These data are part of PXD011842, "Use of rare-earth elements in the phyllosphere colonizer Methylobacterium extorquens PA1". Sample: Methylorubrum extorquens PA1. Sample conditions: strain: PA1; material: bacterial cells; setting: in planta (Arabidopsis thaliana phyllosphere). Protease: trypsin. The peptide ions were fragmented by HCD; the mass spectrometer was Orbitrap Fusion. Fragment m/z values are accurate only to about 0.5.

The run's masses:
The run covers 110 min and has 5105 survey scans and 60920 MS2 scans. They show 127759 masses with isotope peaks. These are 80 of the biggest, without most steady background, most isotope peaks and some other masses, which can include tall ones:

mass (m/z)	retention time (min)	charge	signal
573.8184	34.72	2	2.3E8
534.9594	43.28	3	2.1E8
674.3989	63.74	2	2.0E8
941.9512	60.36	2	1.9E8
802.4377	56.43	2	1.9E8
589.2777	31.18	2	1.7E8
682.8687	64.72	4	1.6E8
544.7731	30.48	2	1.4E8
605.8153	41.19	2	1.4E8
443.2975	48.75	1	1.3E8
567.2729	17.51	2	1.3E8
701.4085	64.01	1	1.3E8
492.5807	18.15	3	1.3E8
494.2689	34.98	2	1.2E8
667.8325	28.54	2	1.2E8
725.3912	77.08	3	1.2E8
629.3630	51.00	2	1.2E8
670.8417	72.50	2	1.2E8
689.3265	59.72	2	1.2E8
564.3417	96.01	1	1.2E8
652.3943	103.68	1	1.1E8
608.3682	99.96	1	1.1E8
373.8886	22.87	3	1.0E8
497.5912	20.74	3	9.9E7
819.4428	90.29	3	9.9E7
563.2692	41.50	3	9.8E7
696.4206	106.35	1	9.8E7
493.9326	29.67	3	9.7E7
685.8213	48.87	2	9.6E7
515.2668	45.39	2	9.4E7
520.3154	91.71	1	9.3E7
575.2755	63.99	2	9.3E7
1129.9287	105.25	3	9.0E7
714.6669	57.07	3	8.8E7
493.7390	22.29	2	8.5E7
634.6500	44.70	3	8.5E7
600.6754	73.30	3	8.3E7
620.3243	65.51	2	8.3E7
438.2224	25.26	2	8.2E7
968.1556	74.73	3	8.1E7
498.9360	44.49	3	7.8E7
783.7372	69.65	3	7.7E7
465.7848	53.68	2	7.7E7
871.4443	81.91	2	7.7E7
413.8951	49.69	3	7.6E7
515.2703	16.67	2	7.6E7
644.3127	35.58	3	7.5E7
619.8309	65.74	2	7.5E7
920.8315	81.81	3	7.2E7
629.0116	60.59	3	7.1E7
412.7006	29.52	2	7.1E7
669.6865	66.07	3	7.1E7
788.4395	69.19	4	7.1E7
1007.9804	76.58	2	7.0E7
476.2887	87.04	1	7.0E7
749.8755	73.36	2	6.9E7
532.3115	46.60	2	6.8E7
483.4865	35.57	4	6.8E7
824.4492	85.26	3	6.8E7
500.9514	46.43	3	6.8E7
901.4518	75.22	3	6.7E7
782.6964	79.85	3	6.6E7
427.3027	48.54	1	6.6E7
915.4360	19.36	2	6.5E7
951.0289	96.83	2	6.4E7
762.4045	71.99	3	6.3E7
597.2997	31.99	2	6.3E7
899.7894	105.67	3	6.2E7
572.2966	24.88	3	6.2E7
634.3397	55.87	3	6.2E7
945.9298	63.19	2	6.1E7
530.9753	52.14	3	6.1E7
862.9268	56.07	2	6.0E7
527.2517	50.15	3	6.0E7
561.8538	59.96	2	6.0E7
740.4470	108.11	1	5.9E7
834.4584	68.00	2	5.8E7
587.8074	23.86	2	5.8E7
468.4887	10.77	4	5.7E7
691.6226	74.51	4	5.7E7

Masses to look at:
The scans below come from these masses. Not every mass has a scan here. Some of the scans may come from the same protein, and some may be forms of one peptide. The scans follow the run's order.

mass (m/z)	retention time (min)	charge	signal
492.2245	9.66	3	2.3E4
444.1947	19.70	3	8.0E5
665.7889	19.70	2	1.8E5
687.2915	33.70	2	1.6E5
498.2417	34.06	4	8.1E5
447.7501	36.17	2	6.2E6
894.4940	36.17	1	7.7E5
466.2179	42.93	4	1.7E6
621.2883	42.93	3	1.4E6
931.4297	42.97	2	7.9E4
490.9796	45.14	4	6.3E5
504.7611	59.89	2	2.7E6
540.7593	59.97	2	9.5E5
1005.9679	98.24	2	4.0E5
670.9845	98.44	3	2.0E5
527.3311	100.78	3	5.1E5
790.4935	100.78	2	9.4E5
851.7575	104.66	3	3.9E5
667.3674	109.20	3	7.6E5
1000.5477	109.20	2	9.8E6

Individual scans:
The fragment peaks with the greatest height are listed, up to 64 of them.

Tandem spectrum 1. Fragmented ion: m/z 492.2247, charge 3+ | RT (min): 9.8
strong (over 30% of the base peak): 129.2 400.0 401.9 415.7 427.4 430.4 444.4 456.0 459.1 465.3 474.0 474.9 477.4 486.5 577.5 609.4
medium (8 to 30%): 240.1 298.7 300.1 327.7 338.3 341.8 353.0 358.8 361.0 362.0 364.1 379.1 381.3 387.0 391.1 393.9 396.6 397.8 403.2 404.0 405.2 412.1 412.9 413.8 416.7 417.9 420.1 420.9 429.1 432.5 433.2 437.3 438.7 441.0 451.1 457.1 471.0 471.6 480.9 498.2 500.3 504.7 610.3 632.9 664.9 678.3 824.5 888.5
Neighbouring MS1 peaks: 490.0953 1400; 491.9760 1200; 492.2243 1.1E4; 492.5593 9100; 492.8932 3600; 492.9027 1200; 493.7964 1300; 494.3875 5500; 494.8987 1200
Peak identities: {"y4": 498.2, "y7": 888.5, "y10^2+": 609.4, "b6^2+": 358.8, "b7^2+": 432.5, "b2-18": 240.1, "parent-18^3+": 486.5}
Call: KESIEEM(+15.99)NHADR (confidence 95%)
From: Bacterioferritin (bfr, A0A1S1P7U4, Methylorubrum extorquens)

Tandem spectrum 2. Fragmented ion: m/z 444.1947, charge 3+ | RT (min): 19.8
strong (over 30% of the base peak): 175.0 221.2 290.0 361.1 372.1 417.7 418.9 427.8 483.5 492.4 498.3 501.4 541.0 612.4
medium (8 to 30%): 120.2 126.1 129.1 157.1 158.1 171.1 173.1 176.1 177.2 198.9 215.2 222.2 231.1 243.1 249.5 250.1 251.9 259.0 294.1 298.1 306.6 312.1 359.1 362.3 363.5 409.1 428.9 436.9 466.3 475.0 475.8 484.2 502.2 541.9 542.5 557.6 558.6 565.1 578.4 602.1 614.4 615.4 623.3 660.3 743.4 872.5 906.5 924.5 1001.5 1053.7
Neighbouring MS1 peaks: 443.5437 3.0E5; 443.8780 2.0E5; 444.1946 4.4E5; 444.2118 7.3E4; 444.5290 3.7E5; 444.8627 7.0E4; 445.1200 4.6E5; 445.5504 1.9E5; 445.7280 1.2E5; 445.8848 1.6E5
Peak identities: {"y1": 175.0, "y2": 290.0, "y3": 361.1, "y4": 498.3, "y5": 612.4, "y5^2+": 306.6, "y6": 743.4, "y6^2+": 372.1, "y7": 872.5, "y7^2+": 436.9, "y8": 1001.5, "y8^2+": 501.4, "y1-18": 157.1, "y1-17": 158.1, "b3-18": 312.1}
Call: ESIEEMNHADR (confidence 99%)
From: Bacterioferritin (bfr, A0A1S1P7U4, Methylorubrum extorquens)

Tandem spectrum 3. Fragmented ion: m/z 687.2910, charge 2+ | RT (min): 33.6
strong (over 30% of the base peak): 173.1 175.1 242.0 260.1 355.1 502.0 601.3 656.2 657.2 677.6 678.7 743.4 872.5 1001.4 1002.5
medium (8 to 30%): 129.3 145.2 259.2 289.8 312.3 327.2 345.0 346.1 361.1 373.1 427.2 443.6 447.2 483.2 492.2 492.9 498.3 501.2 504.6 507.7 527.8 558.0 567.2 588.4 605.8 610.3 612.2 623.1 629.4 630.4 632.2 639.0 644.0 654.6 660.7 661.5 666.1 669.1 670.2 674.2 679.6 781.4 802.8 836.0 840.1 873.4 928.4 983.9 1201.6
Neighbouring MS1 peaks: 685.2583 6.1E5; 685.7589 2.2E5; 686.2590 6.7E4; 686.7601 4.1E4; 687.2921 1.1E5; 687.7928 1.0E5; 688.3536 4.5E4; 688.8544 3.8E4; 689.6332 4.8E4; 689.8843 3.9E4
Relative to scan 2, the neutral mass is about 43.01 Da heavier. Recurring here: scan 2's y1, y3, y4, y5, y6, y7, y8 and y8^2+.
Peak identities: {"y1": 175.1, "y3": 361.1, "y4": 498.3, "y5": 612.2, "y6": 743.4, "y7": 872.5, "y8": 1001.4, "y8^2+": 501.2, "y9^2+": 558.0, "y10": 1201.6, "y10^2+": 601.3, "b1": 173.1, "b2": 260.1, "b3": 373.1, "b2-18": 242.0, "b3-18": 355.1, "a1": 145.2, "parent-18^2+": 678.7, "y7 M+1": 873.4, "y8 M+1": 1002.5}
Call: (+43.01)-ESIEEMNHADR (confidence 90%)
From: Bacterioferritin (bfr, A0A1S1P7U4, Methylorubrum extorquens)

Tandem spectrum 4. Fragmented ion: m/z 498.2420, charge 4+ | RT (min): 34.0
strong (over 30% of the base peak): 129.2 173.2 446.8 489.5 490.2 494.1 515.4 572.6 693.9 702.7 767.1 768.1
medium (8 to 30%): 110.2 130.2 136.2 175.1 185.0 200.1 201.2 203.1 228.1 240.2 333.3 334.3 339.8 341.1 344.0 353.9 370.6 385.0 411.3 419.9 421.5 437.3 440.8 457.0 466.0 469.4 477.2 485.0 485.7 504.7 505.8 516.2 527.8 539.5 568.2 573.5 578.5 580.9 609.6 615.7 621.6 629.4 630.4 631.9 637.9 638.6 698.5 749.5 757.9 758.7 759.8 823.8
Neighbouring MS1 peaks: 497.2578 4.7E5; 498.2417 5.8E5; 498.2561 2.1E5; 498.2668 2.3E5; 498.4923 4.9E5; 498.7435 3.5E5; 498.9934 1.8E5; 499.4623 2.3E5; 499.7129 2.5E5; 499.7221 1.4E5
Peak identities: {"y1": 175.1, "y5^2+": 353.9, "y7^2+": 446.8, "y8^2+": 515.4, "y9^2+": 572.6, "y10^2+": 637.9, "y11^2+": 702.7, "y12^2+": 767.1, "b3^2+": 173.2, "Imm-H": 110.2}
Call: KESIEEMNHADRFIDR (confidence 99%)
From: Bacterioferritin (bfr, A0A1S1P7U4, Methylorubrum extorquens)

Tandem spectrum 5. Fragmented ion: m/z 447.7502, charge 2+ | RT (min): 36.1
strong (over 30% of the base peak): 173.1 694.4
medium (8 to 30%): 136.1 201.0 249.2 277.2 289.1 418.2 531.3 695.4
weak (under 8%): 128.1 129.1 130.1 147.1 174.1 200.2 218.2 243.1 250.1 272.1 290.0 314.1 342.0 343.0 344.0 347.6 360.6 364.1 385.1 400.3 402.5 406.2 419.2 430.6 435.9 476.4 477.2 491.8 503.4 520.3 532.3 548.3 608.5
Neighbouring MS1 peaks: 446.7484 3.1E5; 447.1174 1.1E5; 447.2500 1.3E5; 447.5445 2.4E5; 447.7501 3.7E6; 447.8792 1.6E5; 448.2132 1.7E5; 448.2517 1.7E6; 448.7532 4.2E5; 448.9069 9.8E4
Peak identities: {"y1": 147.1, "y2": 218.2, "y3": 289.1, "y4": 418.2, "y5": 531.3, "y6": 694.4, "b4": 477.2, "y1-18": 129.1, "y4-18": 400.3, "a2": 173.1, "Imm-Y": 136.1, "y4 M+1": 419.2, "y5 M+1": 532.3, "y6 M+1": 695.4}
Call: SLYLEAAK (confidence 99%)
From: Bacterioferritin (bfr, A0A1S1P7U4, Methylorubrum extorquens)

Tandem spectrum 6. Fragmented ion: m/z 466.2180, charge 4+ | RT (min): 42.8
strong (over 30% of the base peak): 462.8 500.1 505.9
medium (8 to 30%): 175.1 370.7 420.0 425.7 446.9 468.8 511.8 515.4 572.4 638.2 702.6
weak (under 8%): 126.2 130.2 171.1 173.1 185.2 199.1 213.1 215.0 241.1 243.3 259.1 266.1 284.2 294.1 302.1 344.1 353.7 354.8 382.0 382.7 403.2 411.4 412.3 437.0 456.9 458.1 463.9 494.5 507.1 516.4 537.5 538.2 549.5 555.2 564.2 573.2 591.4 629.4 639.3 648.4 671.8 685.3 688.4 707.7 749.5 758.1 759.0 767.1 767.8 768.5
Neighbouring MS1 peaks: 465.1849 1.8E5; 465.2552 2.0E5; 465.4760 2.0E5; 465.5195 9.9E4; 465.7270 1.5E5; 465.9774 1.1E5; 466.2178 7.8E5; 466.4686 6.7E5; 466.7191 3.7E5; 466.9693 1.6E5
Relative to scan 4, this peptide measures about 128.10 Da lighter. The peaks in common include scan 4's y1, y7^2+, y8^2+, y9^2+, y10^2+ and y11^2+.
Peak identities: {"y1": 175.1, "y3": 403.2, "y7^2+": 446.9, "y8^2+": 515.4, "y9^2+": 572.4, "y10^2+": 638.2, "y10^3+": 425.7, "y11^2+": 702.6, "y11^3+": 468.8, "y12^3+": 511.8, "y11-18^3+": 462.8, "a3": 302.1}
Call: ESIEEMNHADRFIDR (confidence 99%)
From: Bacterioferritin (bfr, A0A1S1P7U4, Methylorubrum extorquens)

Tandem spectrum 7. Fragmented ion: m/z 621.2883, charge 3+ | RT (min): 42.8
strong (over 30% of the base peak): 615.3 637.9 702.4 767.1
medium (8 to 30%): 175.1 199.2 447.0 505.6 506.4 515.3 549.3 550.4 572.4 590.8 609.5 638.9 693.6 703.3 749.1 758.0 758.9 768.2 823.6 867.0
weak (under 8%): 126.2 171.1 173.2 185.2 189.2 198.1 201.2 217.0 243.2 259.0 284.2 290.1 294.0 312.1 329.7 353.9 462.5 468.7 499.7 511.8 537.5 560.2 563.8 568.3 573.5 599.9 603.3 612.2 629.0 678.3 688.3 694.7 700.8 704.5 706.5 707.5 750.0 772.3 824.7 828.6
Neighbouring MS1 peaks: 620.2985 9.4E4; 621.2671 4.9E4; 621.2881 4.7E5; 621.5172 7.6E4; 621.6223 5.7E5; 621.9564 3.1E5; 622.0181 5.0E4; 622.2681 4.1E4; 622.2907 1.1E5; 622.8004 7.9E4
The same neutral mass as scan 6, at another charge and at about the same time. Shared peaks include that scan's y1, y7^2+, y8^2+, y9^2+, y10^2+ and y11^2+.
Peak identities: {"y1": 175.1, "y2": 290.1, "y5": 706.5, "y7^2+": 447.0, "y8^2+": 515.3, "y9^2+": 572.4, "y10^2+": 637.9, "y11^2+": 702.4, "y12^2+": 767.1, "y13^2+": 823.6, "y13^3+": 549.3, "y14^2+": 867.0, "b2": 217.0, "y12-18^2+": 758.0, "b2-18": 199.2, "b3-18": 312.1, "a2": 189.2, "parent-18^3+": 615.3}
Call: ESIEEMNHADRFIDR (confidence 99%)
From: Bacterioferritin (bfr, A0A1S1P7U4, Methylorubrum extorquens)

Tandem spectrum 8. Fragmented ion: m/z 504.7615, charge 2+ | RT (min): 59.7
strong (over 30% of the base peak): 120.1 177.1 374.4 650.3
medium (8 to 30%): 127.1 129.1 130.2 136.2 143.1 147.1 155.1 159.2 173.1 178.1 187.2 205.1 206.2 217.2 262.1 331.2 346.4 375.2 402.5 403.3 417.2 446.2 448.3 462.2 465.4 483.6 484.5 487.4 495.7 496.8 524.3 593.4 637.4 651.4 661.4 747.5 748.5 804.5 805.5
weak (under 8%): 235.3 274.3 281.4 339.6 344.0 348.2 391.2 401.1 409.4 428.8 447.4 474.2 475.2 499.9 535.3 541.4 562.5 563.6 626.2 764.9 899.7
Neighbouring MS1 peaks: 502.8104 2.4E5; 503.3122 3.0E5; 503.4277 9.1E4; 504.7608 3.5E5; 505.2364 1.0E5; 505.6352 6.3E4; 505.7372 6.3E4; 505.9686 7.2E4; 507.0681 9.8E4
Peak identities: {"y1": 147.1, "y4": 446.2, "y5": 593.4, "y6": 650.3, "y7": 747.5, "y7^2+": 374.4, "y8": 804.5, "b2": 205.1, "b3": 262.1, "y1-18": 129.1, "y1-17": 130.2, "b2-18": 187.2, "a2": 177.1, "a6": 535.3, "a4 or y3": 331.2, "parent-18^2+": 495.7, "Imm-F": 120.1}
Call: GFGPGFDALK (confidence 99%)
From: Invasion associated locus B family protein (TK0001_5749, A0A2N9AYD7, Methylorubrum extorquens)

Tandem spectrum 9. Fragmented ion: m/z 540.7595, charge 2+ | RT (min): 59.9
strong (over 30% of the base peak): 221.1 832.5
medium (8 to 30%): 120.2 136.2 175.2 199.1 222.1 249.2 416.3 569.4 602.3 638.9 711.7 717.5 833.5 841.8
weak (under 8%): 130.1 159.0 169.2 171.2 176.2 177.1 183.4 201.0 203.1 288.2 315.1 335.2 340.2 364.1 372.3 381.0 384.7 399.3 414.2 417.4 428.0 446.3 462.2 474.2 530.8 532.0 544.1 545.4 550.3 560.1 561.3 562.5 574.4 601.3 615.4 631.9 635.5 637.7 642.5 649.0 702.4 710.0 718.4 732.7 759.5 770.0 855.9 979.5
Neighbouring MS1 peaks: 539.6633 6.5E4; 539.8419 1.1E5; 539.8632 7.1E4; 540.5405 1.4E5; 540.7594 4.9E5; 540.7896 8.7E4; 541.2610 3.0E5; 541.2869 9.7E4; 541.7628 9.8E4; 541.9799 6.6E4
Peak identities: {"y1": 175.2, "y3": 416.3, "y4": 602.3, "y5": 717.5, "y6": 832.5, "y7": 979.5, "b2": 249.2, "y3-17": 399.3, "a2": 221.1, "Imm-F": 120.2, "y5 M+1": 718.4, "y6 M+1": 833.5}
Call: TFDDWQLR (confidence 99%)
From: Invasion associated locus B family protein (TK0001_5749, A0A2N9AYD7, Methylorubrum extorquens)

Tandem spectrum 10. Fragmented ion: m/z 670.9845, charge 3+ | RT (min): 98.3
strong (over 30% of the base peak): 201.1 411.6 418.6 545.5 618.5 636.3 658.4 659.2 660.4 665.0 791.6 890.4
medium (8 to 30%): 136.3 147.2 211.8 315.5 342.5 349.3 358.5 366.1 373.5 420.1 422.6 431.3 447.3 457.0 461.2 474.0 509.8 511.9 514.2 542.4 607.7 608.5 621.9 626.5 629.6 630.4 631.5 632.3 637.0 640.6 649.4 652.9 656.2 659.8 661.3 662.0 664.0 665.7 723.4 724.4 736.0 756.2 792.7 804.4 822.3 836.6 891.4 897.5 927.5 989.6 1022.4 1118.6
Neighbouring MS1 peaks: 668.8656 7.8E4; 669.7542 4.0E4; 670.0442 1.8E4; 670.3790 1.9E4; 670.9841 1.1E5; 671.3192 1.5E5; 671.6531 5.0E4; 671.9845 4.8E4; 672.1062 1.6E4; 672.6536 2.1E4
Peak identities: {"y1": 147.2, "y3": 373.5, "y5": 545.5, "y8": 890.4, "y9": 989.6, "y10": 1118.6, "b6": 723.4, "b7": 822.3, "b9": 1022.4, "b9^2+": 511.9, "b7-18": 804.4, "y7 or b14^2+": 791.6, "parent-18^3+": 665.0, "y8 M+1": 891.4}
Call: C(+57.02)LTMGC(+57.02)VAEVVMDDGLIK (confidence 99%)
From: Invasion associated locus B family protein (TK0001_5749, A0A2N9AYD7, Methylorubrum extorquens)

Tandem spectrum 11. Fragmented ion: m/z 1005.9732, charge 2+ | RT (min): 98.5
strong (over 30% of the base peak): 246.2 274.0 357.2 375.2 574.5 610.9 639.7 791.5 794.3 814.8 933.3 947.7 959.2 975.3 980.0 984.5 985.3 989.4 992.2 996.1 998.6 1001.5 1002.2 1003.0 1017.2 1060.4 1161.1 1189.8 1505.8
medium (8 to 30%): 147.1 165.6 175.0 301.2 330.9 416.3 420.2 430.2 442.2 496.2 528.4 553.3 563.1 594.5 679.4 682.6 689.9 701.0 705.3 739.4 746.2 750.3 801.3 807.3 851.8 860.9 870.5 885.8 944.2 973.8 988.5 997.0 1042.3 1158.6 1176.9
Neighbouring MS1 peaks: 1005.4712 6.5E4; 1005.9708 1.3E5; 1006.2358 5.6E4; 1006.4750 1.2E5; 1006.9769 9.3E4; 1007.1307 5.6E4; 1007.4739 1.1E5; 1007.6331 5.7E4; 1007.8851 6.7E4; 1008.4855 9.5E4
Peak identities: {"y1": 147.1, "y4": 430.2, "y7": 791.5, "y9": 989.4, "y11": 1189.8, "y14": 1505.8, "b2": 274.0, "b3": 375.2, "b5": 563.1, "y5-17": 528.4, "b3-18": 357.2, "b6-18": 705.3, "a2": 246.2}
Call: C(+57.02)LTMGC(+57.02)VAEVVMDDGLIK (confidence 99%)
From: Invasion associated locus B family protein (TK0001_5749, A0A2N9AYD7, Methylorubrum extorquens)

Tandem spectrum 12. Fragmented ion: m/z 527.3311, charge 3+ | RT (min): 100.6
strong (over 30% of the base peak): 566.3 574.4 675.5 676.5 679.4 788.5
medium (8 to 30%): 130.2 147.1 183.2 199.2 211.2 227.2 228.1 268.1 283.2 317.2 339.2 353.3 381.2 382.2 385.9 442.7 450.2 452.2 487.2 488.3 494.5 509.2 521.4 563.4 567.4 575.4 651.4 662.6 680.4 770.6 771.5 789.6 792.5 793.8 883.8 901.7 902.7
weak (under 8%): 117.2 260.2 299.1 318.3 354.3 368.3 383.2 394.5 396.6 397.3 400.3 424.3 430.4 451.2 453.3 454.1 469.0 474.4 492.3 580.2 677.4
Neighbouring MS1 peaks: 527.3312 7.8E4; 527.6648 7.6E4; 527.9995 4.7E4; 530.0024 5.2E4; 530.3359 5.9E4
Peak identities: {"y1": 147.1, "y2": 260.2, "y3": 317.2, "y4": 430.4, "y5": 487.2, "y6": 574.4, "y7": 675.5, "y8": 788.5, "y9": 901.7, "b2": 228.1, "b5": 509.2, "b6": 566.3, "b7": 679.4, "b8": 792.5, "y8-18^2+": 385.9, "b5-17": 492.3, "a4": 368.3, "a7": 651.4, "parent-18^3+": 521.4, "y6 M+1": 575.4, "b7 M+1": 680.4, "y8 M+1": 789.6, "y9 M+1": 902.7}
Call: VQAPLGILLTSGLGLK (confidence 99%)
From: Invasion associated locus B family protein (TK0001_5749, A0A2N9AYD7, Methylorubrum extorquens)

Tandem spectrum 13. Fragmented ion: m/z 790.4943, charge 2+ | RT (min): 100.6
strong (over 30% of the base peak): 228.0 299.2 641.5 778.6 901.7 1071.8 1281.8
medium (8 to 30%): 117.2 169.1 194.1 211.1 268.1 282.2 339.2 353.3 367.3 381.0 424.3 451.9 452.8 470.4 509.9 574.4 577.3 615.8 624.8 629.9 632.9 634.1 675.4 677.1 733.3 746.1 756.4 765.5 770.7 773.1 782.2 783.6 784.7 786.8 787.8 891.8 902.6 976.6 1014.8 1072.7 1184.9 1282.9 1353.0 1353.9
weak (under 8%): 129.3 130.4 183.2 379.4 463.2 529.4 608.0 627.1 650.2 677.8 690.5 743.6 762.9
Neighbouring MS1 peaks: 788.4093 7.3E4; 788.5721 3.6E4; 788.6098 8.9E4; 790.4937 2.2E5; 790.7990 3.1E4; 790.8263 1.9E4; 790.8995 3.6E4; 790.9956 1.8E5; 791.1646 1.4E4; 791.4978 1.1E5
The same neutral mass as scan 12, in a different charge state and at about the same time. Recurring here: scan 12's b2, y6, y7 and y9.
Peak identities: {"y6": 574.4, "y7": 675.4, "y9": 901.7, "y10": 1014.8, "y11": 1071.8, "y12": 1184.9, "y13": 1281.8, "y13^2+": 641.5, "y14": 1353.0, "y14^2+": 677.1, "b2": 228.0, "b3": 299.2, "y1-18": 129.3, "y5-17": 470.4, "b2-17": 211.1, "b3-17": 282.2, "b4-17": 379.4, "y9 M+1": 902.6, "y11 M+1": 1072.7, "y13 M+1": 1282.9, "y14 M+1": 1353.9}
Call: VQAPLGILLTSGLGLK (confidence 99%)
From: Invasion associated locus B family protein (TK0001_5749, A0A2N9AYD7, Methylorubrum extorquens)

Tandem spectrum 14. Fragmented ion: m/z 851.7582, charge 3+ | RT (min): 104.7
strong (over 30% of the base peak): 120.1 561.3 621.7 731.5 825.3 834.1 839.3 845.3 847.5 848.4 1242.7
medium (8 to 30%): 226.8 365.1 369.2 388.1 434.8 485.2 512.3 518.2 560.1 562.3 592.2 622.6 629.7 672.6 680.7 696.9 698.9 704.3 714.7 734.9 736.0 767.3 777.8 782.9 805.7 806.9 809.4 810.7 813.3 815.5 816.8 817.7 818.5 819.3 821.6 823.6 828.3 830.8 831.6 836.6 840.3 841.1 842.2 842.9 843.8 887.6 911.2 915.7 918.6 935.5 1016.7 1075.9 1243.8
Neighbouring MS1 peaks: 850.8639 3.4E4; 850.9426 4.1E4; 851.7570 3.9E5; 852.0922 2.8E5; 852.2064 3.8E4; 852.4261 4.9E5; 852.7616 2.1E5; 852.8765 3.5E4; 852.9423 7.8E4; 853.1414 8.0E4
Peak identities: {"y3": 365.1, "y5": 561.3, "y7": 731.5, "y9": 887.6, "y10": 1016.7, "y12": 1242.7, "y12^2+": 621.7, "y13^2+": 672.6, "b4": 388.1, "b9": 935.5, "b15^2+": 834.1, "Imm-F": 120.1, "y5 M+1": 562.3, "y12 M+1": 1243.8}
Call: N(+0.98)GSQSTFIVFQTPEEGVGIPVSMK (confidence 75%) or NGSQ(+0.98)STFIVFQTPEEGVGIPVSMK (confidence 5%)
From: Invasion associated locus B family protein (TK0001_5749, A0A2N9AYD7, Methylorubrum extorquens), if the peptide is right

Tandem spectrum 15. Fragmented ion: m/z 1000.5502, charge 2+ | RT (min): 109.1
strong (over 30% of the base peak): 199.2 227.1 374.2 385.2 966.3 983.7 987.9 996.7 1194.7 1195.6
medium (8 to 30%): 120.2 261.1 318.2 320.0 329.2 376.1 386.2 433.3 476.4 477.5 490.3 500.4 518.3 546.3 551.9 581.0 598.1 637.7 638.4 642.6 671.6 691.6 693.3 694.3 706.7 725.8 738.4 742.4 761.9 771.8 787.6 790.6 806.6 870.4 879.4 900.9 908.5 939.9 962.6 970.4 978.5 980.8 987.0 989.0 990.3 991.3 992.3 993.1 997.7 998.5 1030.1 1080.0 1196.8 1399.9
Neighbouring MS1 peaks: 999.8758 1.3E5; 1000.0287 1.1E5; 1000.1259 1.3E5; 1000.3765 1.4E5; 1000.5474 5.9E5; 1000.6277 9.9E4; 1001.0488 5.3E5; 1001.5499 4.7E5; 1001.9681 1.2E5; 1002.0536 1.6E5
Peak identities: {"y3": 385.2, "y4": 500.4, "y6": 742.4, "y7": 870.4, "y8": 983.7, "y10": 1194.7, "b2": 227.1, "b3": 374.2, "a2": 199.2, "Imm-F": 120.2, "y3 M+1": 386.2, "y10 M+1": 1195.6}
Call: ILFLDGFPNLQELDPLR (confidence 99%)
From: Bacterioferritin (bfr, A0A1S1P7U4, Methylorubrum extorquens)

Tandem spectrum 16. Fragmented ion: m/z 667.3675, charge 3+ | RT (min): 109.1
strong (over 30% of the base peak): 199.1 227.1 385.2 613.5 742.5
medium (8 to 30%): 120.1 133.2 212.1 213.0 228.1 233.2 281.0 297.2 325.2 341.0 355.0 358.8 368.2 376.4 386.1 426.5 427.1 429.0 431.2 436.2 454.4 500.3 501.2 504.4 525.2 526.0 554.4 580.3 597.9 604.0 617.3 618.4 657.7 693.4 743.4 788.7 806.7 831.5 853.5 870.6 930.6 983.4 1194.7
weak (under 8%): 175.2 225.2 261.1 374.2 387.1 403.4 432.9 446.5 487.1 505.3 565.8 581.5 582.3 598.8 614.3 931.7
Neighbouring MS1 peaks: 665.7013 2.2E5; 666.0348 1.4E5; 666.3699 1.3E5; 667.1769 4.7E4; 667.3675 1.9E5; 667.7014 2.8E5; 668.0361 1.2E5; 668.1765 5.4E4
Same neutral mass as scan 15, at another charge and at about the same time. Recurring here: that scan's b2, b3, y3, y4, y6, y7 and y10.
Peak identities: {"y1": 175.2, "y3": 385.2, "y4": 500.3, "y5": 613.5, "y6": 742.5, "y7": 870.6, "y10": 1194.7, "y10^2+": 597.9, "b2": 227.1, "b3": 374.2, "b10^2+": 565.8, "y7-17": 853.5, "a2": 199.1, "Imm-F": 120.1, "y3 M+1": 386.1, "y5 M+1": 614.3, "y6 M+1": 743.4}
Call: ILFLDGFPNLQELDPLR (confidence 99%)
From: Bacterioferritin (bfr, A0A1S1P7U4, Methylorubrum extorquens)

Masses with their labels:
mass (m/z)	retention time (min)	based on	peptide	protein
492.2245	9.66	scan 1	KESIEEM(+15.99)NHADR	bfr
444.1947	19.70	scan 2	ESIEEMNHADR	bfr
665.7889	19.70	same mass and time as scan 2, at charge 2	ESIEEMNHADR	bfr
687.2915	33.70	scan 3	(+43.01)-ESIEEMNHADR	bfr
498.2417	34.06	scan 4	KESIEEMNHADRFIDR	bfr
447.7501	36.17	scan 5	SLYLEAAK	bfr
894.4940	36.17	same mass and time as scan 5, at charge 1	SLYLEAAK	bfr
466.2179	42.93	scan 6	ESIEEMNHADRFIDR	bfr
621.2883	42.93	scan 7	ESIEEMNHADRFIDR	bfr
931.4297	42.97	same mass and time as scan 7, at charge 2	ESIEEMNHADRFIDR	bfr
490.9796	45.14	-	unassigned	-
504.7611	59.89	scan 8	GFGPGFDALK	Invasion associated locus B family protein (A0A2N9AYD7)
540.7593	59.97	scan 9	TFDDWQLR	Invasion associated locus B family protein (A0A2N9AYD7)
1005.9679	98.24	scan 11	C(+57.02)LTMGC(+57.02)VAEVVMDDGLIK	Invasion associated locus B family protein (A0A2N9AYD7)
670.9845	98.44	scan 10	C(+57.02)LTMGC(+57.02)VAEVVMDDGLIK	Invasion associated locus B family protein (A0A2N9AYD7)
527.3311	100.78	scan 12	VQAPLGILLTSGLGLK	Invasion associated locus B family protein (A0A2N9AYD7)
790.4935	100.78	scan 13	VQAPLGILLTSGLGLK	Invasion associated locus B family protein (A0A2N9AYD7)
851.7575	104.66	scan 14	N(+0.98)GSQSTFIVFQTPEEGVGIPVSMK (uncertain)	Invasion associated locus B family protein (A0A2N9AYD7), if the peptide is right
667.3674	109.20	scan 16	ILFLDGFPNLQELDPLR	bfr
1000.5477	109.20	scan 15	ILFLDGFPNLQELDPLR	bfr

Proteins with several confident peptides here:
- Scans 1, 2, 3, 4, 5, 6, 7, 15 and 16: 6 peptides of Bacterioferritin (bfr, A0A1S1P7U4, Methylorubrum extorquens). These scans cover residues 46-78 and 99-106 of its 165 residues.
- Scans 8, 9, 10, 11, 12 and 13: 4 peptides of Invasion associated locus B family protein (TK0001_5749, A0A2N9AYD7, Methylorubrum extorquens). These scans cover residues 45-52, 97-112, 126-143 and 171-180 of its 180 residues. Scan 14 may belong here too.